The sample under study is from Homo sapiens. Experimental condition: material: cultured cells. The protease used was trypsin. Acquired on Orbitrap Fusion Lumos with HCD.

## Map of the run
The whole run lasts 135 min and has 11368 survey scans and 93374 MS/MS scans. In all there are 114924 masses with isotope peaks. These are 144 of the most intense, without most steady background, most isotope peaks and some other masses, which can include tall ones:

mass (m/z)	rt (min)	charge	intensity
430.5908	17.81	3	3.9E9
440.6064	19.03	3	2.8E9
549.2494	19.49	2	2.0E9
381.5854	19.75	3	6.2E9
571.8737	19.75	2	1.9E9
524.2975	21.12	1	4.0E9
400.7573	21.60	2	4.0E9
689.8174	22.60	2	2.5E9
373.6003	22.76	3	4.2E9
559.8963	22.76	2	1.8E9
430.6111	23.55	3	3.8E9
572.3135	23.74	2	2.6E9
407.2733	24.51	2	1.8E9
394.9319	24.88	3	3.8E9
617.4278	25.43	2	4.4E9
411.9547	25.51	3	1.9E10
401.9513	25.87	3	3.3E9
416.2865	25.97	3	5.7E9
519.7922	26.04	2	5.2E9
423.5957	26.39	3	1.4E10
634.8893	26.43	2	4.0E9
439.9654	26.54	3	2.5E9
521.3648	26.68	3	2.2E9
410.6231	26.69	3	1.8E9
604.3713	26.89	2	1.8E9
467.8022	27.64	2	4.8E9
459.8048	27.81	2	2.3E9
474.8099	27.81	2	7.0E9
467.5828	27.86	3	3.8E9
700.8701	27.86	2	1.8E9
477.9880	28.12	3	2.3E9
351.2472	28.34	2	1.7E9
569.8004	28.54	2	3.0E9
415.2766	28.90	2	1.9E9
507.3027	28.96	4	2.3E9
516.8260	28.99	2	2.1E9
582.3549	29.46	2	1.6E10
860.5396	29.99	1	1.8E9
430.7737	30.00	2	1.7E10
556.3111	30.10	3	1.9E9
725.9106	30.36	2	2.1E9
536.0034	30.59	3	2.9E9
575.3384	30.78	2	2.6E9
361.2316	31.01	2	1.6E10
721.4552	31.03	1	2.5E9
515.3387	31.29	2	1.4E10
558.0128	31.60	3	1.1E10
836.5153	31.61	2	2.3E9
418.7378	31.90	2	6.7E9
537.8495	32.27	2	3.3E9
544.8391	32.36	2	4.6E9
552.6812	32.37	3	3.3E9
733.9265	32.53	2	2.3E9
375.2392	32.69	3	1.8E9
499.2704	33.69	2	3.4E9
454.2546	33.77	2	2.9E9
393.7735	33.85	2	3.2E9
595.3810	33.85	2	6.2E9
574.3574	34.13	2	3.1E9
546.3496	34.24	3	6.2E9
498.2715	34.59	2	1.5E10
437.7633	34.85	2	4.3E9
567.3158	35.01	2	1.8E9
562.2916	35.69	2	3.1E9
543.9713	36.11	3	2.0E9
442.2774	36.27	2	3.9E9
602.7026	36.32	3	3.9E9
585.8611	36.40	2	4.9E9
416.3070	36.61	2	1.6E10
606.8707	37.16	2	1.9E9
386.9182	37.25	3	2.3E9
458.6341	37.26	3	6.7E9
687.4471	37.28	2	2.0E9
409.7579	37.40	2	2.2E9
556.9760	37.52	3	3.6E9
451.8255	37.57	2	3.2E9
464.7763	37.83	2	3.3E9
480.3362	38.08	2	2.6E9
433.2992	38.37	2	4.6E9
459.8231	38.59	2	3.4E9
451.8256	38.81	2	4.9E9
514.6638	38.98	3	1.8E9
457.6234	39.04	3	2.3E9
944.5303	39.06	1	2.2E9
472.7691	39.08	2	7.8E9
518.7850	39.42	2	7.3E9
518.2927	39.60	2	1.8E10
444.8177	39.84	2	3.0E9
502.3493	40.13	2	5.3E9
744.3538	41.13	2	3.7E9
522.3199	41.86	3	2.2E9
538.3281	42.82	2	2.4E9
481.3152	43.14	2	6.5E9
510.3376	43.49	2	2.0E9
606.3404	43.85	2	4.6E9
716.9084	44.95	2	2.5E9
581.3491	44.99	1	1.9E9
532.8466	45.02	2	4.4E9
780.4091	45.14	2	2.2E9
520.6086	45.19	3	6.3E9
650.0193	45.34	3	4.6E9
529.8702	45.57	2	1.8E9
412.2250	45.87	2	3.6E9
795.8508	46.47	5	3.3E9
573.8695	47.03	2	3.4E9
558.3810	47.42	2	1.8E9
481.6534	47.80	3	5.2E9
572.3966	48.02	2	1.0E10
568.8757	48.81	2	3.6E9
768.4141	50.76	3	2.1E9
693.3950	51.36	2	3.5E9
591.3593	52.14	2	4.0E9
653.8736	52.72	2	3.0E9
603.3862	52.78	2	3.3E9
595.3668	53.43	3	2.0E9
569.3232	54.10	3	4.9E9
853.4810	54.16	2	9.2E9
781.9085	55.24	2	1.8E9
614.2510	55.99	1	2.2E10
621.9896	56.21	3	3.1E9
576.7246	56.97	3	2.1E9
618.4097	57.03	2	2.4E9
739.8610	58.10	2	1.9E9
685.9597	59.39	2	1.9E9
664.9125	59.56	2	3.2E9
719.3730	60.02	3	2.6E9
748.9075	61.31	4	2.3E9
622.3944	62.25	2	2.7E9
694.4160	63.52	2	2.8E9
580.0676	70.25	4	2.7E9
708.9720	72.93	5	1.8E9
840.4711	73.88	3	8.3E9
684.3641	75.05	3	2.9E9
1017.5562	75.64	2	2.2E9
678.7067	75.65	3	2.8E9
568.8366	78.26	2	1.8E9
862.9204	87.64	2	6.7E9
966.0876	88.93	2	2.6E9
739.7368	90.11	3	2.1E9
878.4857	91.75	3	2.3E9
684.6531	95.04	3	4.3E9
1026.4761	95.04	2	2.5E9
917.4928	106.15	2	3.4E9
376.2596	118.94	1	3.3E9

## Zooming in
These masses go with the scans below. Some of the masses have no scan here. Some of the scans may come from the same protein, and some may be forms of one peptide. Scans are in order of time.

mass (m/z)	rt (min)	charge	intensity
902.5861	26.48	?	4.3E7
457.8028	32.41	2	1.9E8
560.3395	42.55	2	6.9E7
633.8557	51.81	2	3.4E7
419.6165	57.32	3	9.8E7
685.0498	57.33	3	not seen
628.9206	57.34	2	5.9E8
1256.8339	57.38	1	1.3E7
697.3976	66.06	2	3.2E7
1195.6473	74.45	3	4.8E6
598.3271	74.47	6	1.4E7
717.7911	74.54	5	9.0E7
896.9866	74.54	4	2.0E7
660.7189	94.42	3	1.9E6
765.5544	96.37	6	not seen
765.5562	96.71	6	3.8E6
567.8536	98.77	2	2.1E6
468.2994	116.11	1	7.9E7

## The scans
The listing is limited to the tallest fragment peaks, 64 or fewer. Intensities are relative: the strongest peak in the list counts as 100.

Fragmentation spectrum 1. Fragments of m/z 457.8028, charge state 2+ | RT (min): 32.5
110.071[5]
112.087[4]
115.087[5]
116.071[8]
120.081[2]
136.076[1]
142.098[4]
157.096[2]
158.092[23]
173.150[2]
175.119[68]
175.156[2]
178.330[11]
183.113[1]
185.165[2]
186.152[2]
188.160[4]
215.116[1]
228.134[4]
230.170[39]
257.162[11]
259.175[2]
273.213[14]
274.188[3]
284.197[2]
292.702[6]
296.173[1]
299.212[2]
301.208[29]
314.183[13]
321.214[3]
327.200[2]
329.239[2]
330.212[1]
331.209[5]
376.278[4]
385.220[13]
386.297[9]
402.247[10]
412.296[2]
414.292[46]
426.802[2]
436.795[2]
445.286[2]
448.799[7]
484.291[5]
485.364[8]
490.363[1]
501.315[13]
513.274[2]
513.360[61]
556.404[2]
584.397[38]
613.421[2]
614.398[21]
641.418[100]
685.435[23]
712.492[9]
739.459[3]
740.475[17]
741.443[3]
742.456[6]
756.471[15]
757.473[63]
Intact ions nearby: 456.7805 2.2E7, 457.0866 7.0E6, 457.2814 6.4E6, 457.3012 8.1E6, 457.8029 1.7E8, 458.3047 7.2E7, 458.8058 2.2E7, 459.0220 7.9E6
Putative peptide: [TMT6plex]-ALVAGVR
ID confidence: 0.99
Could also be: nothing close
Source protein: Mevalonate kinase (MVK, Q03426)
Interpreted peaks: 175.119 y(1) +R, 274.188 y(2) +V, 331.209 y(3) +G, 402.247 y(4) +A, 501.315 y(5) +V, 614.398 y(6) +L, 301.208 b(1) +[TMT6plex]-A, 414.292 b(2) +L, 513.360 b(3) +V, 584.397 b(4) +A, 641.418 b(5) +G, 158.092 y(1)-NH3, 257.162 y(2)-NH3, 314.183 y(3)-NH3, 385.220 y(4)-NH3, 484.291 y(5)-NH3, 273.213 a(1), 386.297 a(2), 485.364 a(3), 556.404 a(4), 613.421 a(5), 448.799 precursor-H2O++, 157.096 internal GV, 228.134 internal VAG, 284.197 internal LVA, 327.200 internal VAGV, 112.087 R-NH3 immonium, 230.170 tag ion

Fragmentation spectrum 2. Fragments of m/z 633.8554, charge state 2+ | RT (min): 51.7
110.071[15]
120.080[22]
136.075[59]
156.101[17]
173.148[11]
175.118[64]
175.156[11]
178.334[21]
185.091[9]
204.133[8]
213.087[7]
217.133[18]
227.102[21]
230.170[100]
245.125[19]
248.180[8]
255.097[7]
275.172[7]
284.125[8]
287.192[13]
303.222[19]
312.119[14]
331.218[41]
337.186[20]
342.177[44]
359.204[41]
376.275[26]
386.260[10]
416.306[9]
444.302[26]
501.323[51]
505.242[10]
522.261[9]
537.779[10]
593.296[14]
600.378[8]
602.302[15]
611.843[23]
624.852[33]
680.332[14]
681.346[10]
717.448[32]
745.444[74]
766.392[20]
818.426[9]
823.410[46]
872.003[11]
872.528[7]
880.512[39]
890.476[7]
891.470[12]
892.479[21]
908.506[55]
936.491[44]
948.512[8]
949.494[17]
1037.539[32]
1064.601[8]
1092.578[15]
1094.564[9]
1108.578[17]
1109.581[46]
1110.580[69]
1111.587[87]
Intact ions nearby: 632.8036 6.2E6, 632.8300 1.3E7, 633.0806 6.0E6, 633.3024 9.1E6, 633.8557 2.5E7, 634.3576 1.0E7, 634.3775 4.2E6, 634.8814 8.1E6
Putative peptide: [TMT6plex]-TLGPFYPSR
ID confidence: 0.99
Could also be: nothing close
Source protein: Alpha-crystallin A chain (CRYAA, P02489)
Interpreted peaks: 175.118 y(1) +R, 359.204 y(3) +PS, 522.261 y(4) +Y, 766.392 y(6) +PF, 823.410 y(7) +G, 936.491 y(8) +L, 331.218 b(1) +[TMT6plex]-T, 444.302 b(2) +L, 501.323 b(3) +G, 745.444 b(5) +PF, 908.506 b(6) +Y, 245.125 y(2)-NH3, 342.177 y(3)-NH3, 505.242 y(4)-NH3, 303.222 a(1), 416.306 a(2), 717.448 a(5), 880.512 a(6), 624.852 precursor-H2O++, 185.091 internal PS, 120.080 F immonium, 136.075 Y immonium, 230.170 tag ion

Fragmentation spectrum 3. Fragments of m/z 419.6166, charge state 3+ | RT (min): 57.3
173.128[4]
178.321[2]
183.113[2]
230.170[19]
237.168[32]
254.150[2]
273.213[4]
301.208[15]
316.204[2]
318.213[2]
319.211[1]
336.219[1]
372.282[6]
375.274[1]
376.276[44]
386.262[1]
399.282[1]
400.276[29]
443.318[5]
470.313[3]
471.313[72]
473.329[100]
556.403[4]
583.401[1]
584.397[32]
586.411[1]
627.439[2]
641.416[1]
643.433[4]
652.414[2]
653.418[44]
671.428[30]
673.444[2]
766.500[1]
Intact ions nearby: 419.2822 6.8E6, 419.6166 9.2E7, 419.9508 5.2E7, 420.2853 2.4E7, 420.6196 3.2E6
Putative peptide: [TMT6plex]-AVAISLPK[TMT6plex]
ID confidence: 0.99
Could also be: nothing close
Source protein: Serpin H1 (SERPINH1, P50454)
Interpreted peaks: 376.276 y(1) +K[TMT6plex], 473.329 y(2) +P, 237.168 y(2)++, 586.411 y(3) +L, 673.444 y(4) +S, 301.208 b(1) +[TMT6plex]-A, 400.276 b(2) +V, 471.313 b(3) +A, 584.397 b(4) +I, 671.428 b(5) +S, 470.313 y(7)-NH3++, 653.418 b(5)-H2O, 766.500 b(6)-H2O, 273.213 a(1), 372.282 a(2), 443.318 a(3), 556.403 a(4), 643.433 a(5), 230.170 tag ion

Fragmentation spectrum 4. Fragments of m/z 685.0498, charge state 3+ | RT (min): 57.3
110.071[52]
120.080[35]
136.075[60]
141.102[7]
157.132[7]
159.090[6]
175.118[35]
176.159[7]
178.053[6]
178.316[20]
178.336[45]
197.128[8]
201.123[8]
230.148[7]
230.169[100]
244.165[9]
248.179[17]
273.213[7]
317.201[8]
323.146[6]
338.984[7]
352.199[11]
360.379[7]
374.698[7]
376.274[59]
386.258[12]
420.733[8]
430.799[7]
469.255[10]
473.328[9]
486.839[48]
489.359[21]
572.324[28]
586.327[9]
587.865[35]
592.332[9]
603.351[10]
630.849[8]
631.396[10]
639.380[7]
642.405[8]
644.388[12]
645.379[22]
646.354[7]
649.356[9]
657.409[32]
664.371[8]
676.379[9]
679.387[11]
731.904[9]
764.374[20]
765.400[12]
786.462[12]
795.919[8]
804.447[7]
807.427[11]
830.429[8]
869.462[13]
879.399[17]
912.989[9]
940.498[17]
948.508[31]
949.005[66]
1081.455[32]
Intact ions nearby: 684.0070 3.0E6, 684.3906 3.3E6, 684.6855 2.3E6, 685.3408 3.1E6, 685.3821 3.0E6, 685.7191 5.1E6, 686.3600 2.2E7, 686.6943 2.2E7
Putative peptide: [TMT6plex]-SFQGDDSDLLLK[TMT6plex]TR
ID confidence: 0.99
Could also be: nothing close
Source protein: LIM and calponin homology domains-containing protein 1 (LIMCH1, Q9UPQ0)
Interpreted peaks: 175.118 y(1) +R, 486.839 y(6)++, 587.865 y(8)++ +SD, 645.379 y(9)++ +D, 317.201 b(1) +[TMT6plex]-S, 592.332 b(3) +FQ, 649.356 b(4) +G, 764.374 b(5) +D, 879.399 b(6) +D, 1081.455 b(8) +SD, 120.080 F immonium, 230.169 tag ion

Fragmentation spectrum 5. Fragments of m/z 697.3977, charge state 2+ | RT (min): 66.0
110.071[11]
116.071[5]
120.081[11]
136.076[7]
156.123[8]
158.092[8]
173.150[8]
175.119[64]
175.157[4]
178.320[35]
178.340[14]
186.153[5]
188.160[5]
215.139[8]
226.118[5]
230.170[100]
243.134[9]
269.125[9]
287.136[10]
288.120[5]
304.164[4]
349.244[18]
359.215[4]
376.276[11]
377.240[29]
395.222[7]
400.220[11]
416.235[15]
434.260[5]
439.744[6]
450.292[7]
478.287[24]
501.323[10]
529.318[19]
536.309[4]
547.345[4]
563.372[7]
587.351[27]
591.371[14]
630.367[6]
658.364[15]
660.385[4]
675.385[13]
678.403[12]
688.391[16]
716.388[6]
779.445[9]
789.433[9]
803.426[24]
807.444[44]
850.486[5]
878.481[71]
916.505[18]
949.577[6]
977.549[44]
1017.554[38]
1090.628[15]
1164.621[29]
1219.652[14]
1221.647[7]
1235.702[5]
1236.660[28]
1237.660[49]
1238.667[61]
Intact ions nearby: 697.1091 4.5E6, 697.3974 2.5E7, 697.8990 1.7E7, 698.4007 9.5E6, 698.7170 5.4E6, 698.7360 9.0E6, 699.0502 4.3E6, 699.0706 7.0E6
Putative peptide: [TMT6plex]-FTISEAVLER
ID confidence: 0.99
Could also be: nothing close
Source protein: LIM and calponin homology domains-containing protein 1 (LIMCH1, Q9UPQ0)
Interpreted peaks: 175.119 y(1) +R, 304.164 y(2) +E, 587.351 y(5) +AVL, 716.388 y(6) +E, 803.426 y(7) +S, 916.505 y(8) +I, 1017.554 y(9) +T, 377.240 b(1) +[TMT6plex]-F, 478.287 b(2) +T, 591.371 b(3) +I, 678.403 b(4) +S, 807.444 b(5) +E, 878.481 b(6) +A, 977.549 b(7) +V, 1090.628 b(8) +L, 158.092 y(1)-NH3, 287.136 y(2)-NH3, 400.220 y(3)-NH3, 660.385 b(4)-H2O, 789.433 b(5)-H2O, 349.244 a(1), 450.292 a(2), 563.372 a(3), 779.445 a(5), 850.486 a(6), 688.391 precursor-H2O++, 215.139 internal TI, 243.134 internal LE, 288.120 internal SEA, 120.081 F immonium, 230.170 tag ion

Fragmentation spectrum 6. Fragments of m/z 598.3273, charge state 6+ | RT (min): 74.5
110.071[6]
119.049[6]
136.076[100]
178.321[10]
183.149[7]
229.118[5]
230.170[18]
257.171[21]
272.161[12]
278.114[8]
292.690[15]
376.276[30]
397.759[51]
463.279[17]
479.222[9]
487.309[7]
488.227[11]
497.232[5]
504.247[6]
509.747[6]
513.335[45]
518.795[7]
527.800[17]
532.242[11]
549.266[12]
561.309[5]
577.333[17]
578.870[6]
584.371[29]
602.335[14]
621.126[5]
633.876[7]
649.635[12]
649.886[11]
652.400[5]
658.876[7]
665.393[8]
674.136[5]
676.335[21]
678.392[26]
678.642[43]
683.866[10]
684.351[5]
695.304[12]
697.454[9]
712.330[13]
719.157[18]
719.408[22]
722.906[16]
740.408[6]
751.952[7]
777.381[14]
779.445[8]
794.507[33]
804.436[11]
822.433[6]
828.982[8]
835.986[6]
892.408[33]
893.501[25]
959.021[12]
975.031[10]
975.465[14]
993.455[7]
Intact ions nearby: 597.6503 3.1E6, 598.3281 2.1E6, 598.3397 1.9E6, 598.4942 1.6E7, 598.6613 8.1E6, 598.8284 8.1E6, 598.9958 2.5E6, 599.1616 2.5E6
Putative peptide: TGLYNYYDDEK[TMT6plex]EK[TMT6plex]LQIVEMPLAHK[TMT6plex]
ID confidence: 0.99
Could also be: nothing close
Source protein: Serpin H1 (SERPINH1, P50454)
Interpreted peaks: 376.276 y(1) +K[TMT6plex], 513.335 y(2) +H, 257.171 y(2)++, 584.371 y(3) +A, 292.690 y(3)++, 697.454 y(4) +L, 794.507 y(5) +P, 397.759 y(5)++, 463.279 y(6)++ +M, 527.800 y(7)++ +E, 577.333 y(8)++ +V, 633.876 y(9)++ +I, 272.161 b(3) +TGL, 549.266 b(5) +YN, 712.330 b(6) +Y, 518.795 y(7)-H2O++, 532.242 b(5)-NH3, 695.304 b(6)-NH3, 229.118 internal VE, 278.114 internal YN, 487.309 internal EK[TMT6plex], 602.335 internal DEK[TMT6plex], 110.071 H immonium, 136.076 Y immonium, 230.170 tag ion

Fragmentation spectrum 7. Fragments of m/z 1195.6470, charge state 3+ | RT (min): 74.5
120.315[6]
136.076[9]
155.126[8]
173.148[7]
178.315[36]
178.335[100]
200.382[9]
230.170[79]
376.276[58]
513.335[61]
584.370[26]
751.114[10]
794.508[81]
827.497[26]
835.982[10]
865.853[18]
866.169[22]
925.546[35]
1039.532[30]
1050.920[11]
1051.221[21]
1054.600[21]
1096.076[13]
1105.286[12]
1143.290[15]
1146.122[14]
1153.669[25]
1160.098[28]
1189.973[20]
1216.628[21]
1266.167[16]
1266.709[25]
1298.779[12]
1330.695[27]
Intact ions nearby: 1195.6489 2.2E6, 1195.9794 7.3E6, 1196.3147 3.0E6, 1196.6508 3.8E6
Same neutral mass as scan 6, in a different charge state and at about the same time. Shared peaks include scan 6's y(1), y(2), y(3) and y(5).
Putative peptide: TGLYNYYDDEK[TMT6plex]EK[TMT6plex]LQIVEMPLAHK[TMT6plex]
ID confidence: 0.90
Could also be: nothing close
Source protein: Serpin H1 (SERPINH1, P50454)
Interpreted peaks: 376.276 y(1) +K[TMT6plex], 513.335 y(2) +H, 584.370 y(3) +A, 794.508 y(5) +PL, 925.546 y(6) +M, 1054.600 y(7) +E, 1153.669 y(8) +V, 1039.532 b(13)++, 1096.076 b(14)++ +L, 1160.098 b(15)++ +Q, 1216.628 b(16)++ +I, 1266.167 b(17)++ +V, 1330.695 b(18)++ +E, 1189.973 precursor-NH3+++, 136.076 Y immonium, 230.170 tag ion

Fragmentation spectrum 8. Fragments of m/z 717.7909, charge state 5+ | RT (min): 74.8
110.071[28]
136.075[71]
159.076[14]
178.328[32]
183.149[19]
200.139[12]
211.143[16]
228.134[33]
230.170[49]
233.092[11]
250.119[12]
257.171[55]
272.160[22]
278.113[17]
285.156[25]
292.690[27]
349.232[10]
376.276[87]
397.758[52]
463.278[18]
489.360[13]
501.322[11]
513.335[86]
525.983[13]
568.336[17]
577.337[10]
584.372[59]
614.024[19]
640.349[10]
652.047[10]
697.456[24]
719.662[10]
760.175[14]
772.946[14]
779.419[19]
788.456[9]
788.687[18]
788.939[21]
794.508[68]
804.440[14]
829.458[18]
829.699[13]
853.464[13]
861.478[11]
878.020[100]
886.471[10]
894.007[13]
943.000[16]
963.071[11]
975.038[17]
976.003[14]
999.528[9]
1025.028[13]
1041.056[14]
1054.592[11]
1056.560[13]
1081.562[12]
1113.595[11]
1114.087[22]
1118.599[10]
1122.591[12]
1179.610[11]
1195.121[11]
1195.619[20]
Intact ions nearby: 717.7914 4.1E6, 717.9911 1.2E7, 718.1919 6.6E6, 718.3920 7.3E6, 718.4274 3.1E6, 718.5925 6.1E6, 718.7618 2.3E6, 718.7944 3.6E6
Same neutral mass as scan 7, in a different charge state and at about the same time. The peaks in common include scan 7's y(1), y(2), y(3), y(5) and y(7).
Putative peptide: TGLYNYYDDEK[TMT6plex]EK[TMT6plex]LQIVEMPLAHK[TMT6plex]
ID confidence: 0.90
Could also be: nothing close
Source protein: Serpin H1 (SERPINH1, P50454)
Interpreted peaks: 376.276 y(1) +K[TMT6plex], 513.335 y(2) +H, 257.171 y(2)++, 584.372 y(3) +A, 292.690 y(3)++, 697.456 y(4) +L, 349.232 y(4)++, 794.508 y(5) +P, 397.758 y(5)++, 463.278 y(6)++ +M, 1054.592 y(7) +E, 577.337 y(8)++ +V, 159.076 b(2) +TG, 272.160 b(3) +L, 183.149 internal PL-CO, 211.143 internal PL, 250.119 internal YN-CO, 278.113 internal YN, 110.071 H immonium, 136.075 Y immonium, 230.170 tag ion

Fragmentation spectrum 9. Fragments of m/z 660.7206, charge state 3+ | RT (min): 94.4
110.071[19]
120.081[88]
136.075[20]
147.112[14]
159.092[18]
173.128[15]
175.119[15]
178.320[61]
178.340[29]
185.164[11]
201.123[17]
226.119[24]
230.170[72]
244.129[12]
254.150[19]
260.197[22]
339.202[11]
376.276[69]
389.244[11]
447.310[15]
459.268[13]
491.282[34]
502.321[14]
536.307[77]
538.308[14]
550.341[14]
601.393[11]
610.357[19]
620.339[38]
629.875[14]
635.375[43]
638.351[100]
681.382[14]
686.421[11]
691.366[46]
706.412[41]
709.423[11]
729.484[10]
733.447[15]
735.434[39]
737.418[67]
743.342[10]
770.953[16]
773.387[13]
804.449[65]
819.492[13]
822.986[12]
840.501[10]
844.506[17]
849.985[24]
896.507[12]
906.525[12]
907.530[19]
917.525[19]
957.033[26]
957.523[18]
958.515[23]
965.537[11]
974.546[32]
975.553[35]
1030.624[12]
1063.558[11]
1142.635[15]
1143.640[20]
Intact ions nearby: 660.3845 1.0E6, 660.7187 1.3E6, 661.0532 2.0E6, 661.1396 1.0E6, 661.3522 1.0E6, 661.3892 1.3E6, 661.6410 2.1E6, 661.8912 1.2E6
Putative peptide: no confident match

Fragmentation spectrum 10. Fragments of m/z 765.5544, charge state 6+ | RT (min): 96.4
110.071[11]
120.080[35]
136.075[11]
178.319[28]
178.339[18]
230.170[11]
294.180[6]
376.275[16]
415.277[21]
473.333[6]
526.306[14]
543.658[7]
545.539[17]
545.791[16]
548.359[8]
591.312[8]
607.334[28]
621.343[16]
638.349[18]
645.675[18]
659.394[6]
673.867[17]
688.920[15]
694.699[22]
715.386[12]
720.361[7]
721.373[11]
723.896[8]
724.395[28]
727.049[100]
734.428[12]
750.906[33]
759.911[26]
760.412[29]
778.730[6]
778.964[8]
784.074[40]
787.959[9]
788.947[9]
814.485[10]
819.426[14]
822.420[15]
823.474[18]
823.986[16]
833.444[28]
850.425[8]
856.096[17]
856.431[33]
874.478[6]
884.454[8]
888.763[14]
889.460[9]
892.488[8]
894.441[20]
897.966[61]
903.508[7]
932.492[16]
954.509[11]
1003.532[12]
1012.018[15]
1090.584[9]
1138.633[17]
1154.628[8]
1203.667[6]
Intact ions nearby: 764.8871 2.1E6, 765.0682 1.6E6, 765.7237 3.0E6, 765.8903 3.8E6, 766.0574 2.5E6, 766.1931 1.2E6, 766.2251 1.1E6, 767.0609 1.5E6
Putative peptide: [TMT6plex]-DLYLASVFHATAFELDTDGNPFDQDIYGREELRSPK[TMT6plex]
ID confidence: 0.99
Could also be: nothing close
Source protein: Serpin H1 (SERPINH1, P50454)
Interpreted peaks: 376.275 y(1) +K[TMT6plex], 473.333 y(2) +P, 415.277 y(5)++ +LRS, 788.947 y(11)++, 526.306 y(11)+++, 607.334 y(13)+++ +QD, 645.675 y(14)+++ +D, 694.699 y(15)+++ +F, 727.049 y(16)+++ +P, 784.074 y(18)+++ +GN, 822.420 y(19)+++ +D, 856.096 y(20)+++ +T, 894.441 y(21)+++ +D, 621.343 b(3) +[TMT6plex]-DLY, 734.428 b(4) +L, 1138.633 b(8), 638.349 b(9)++ +H, 673.867 b(10)++ +A, 724.395 b(11)++ +T, 759.911 b(12)++ +A, 833.444 b(13)++ +F, 897.966 b(14)++ +E, 954.509 b(15)++ +L, 1012.018 b(16)++ +D, 723.896 y(10)-NH3++, 874.478 b(6)-H2O, 715.386 b(11)-H2O++, 750.906 b(12)-H2O++, 110.071 H immonium, 120.080 F immonium, 136.075 Y immonium, 230.170 tag ion, 760.412 b(12)++ isotope, 856.431 y(20)+++ isotope

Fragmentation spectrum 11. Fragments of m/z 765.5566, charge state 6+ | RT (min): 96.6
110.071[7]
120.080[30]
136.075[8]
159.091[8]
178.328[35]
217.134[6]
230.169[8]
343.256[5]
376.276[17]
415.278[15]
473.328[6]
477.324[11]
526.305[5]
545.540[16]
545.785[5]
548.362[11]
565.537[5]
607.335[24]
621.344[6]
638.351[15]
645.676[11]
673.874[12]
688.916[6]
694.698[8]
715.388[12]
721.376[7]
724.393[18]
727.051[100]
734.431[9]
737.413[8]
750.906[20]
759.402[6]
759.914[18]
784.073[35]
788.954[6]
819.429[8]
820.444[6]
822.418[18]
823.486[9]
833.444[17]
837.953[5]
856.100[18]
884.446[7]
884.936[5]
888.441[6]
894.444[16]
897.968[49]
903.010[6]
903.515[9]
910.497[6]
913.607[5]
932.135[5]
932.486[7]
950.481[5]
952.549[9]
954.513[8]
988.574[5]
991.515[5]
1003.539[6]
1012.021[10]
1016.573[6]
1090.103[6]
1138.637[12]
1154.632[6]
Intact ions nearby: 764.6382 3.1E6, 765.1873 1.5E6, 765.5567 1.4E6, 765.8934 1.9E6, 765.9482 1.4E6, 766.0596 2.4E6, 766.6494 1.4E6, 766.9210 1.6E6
The same precursor as scan 10 and at about the same time. The peaks in common include that scan's y(13)+++, y(14)+++, y(15)+++, y(16)+++, y(18)+++, y(19)+++, y(20)+++ and y(21)+++.
Putative peptide: [TMT6plex]-DLYLASVFHATAFELDTDGNPFDQDIYGREELRSPK[TMT6plex]
ID confidence: 0.99
Could also be: nothing close
Source protein: Serpin H1 (SERPINH1, P50454)
Interpreted peaks: 376.276 y(1) +K[TMT6plex], 473.328 y(2) +P, 415.278 y(5)++ +LRS, 788.954 y(11)++, 526.305 y(11)+++, 910.497 y(13)++ +QD, 607.335 y(13)+++, 645.676 y(14)+++ +D, 694.698 y(15)+++ +F, 727.051 y(16)+++ +P, 784.073 y(18)+++ +GN, 822.418 y(19)+++ +D, 856.100 y(20)+++ +T, 894.444 y(21)+++ +D, 932.135 y(22)+++ +L, 621.344 b(3) +[TMT6plex]-DLY, 734.431 b(4) +L, 1138.637 b(8), 638.351 b(9)++ +H, 673.874 b(10)++ +A, 724.393 b(11)++ +T, 759.914 b(12)++ +A, 833.444 b(13)++ +F, 897.968 b(14)++ +E, 954.513 b(15)++ +L, 1012.021 b(16)++ +D, 837.953 y(12)-NH3++, 715.388 b(11)-H2O++, 750.906 b(12)-H2O++, 110.071 H immonium, 120.080 F immonium, 136.075 Y immonium, 230.169 tag ion

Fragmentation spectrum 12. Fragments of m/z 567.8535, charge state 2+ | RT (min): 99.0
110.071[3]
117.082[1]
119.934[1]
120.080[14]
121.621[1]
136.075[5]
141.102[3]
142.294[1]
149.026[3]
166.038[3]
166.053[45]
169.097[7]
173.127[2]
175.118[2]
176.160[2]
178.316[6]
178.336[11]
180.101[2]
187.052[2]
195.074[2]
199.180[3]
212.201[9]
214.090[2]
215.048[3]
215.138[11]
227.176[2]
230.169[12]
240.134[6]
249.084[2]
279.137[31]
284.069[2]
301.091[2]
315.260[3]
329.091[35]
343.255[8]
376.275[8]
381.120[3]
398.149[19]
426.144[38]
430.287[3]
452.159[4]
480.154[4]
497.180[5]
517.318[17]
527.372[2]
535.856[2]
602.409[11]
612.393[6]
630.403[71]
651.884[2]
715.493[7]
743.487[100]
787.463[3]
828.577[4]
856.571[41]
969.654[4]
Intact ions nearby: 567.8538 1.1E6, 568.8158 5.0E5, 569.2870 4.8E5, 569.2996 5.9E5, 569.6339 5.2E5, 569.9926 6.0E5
Putative peptide: [TMT6plex]-LSSLIILM[Oxidation]
ID confidence: 0.99
Could also be: nothing close
Source protein: Serpin H1 (SERPINH1, P50454)
Interpreted peaks: 166.053 y(1) +M[Oxidation], 279.137 y(2) +L, 343.255 b(1) +[TMT6plex]-L, 430.287 b(2) +S, 517.318 b(3) +S, 630.403 b(4) +L, 743.487 b(5) +I, 856.571 b(6) +I, 969.654 b(7) +L, 215.138 y(2)-CH4SO, 612.393 b(4)-H2O, 315.260 a(1), 602.409 a(4), 715.493 a(5), 828.577 a(6), 535.856 precursor-CH4SO++, 199.180 internal LI-CO, 227.176 internal LI, 230.169 tag ion

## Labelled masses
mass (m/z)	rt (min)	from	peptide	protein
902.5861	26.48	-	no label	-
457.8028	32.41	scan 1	[TMT6plex]-ALVAGVR	MVK
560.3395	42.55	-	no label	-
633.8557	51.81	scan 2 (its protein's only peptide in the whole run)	[TMT6plex]-TLGPFYPSR	CRYAA (rests on one peptide)
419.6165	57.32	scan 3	[TMT6plex]-AVAISLPK[TMT6plex]	SERPINH1
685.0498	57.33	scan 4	[TMT6plex]-SFQGDDSDLLLK[TMT6plex]TR	LIMCH1
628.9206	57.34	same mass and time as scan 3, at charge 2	[TMT6plex]-AVAISLPK[TMT6plex]	SERPINH1
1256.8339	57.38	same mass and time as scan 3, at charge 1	[TMT6plex]-AVAISLPK[TMT6plex]	SERPINH1
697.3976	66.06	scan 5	[TMT6plex]-FTISEAVLER	LIMCH1
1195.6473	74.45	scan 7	TGLYNYYDDEK[TMT6plex]EK[TMT6plex]LQIVEMPLAHK[TMT6plex]	SERPINH1
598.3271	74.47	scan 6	TGLYNYYDDEK[TMT6plex]EK[TMT6plex]LQIVEMPLAHK[TMT6plex]	SERPINH1
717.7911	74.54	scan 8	TGLYNYYDDEK[TMT6plex]EK[TMT6plex]LQIVEMPLAHK[TMT6plex]	SERPINH1
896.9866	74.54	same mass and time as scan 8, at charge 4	TGLYNYYDDEK[TMT6plex]EK[TMT6plex]LQIVEMPLAHK[TMT6plex]	SERPINH1
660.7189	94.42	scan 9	no label	-
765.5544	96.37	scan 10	[TMT6plex]-DLYLASVFHATAFELDTDGNPFDQDIYGREELRSPK[TMT6plex]	SERPINH1
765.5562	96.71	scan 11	[TMT6plex]-DLYLASVFHATAFELDTDGNPFDQDIYGREELRSPK[TMT6plex]	SERPINH1
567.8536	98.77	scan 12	[TMT6plex]-LSSLIILM[Oxidation]	SERPINH1
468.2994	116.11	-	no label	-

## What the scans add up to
- Scans 3, 6, 7, 8, 10, 11 and 12: 4 peptides of Serpin H1 (SERPINH1, P50454). These scans cover residues 240-271, 301-308 and 345-380 of its 418 residues.
- Scans 4 and 5: 2 peptides of LIM and calponin homology domains-containing protein 1 (LIMCH1, Q9UPQ0). These scans cover residues 450-459 and 875-888 of its 1083 residues.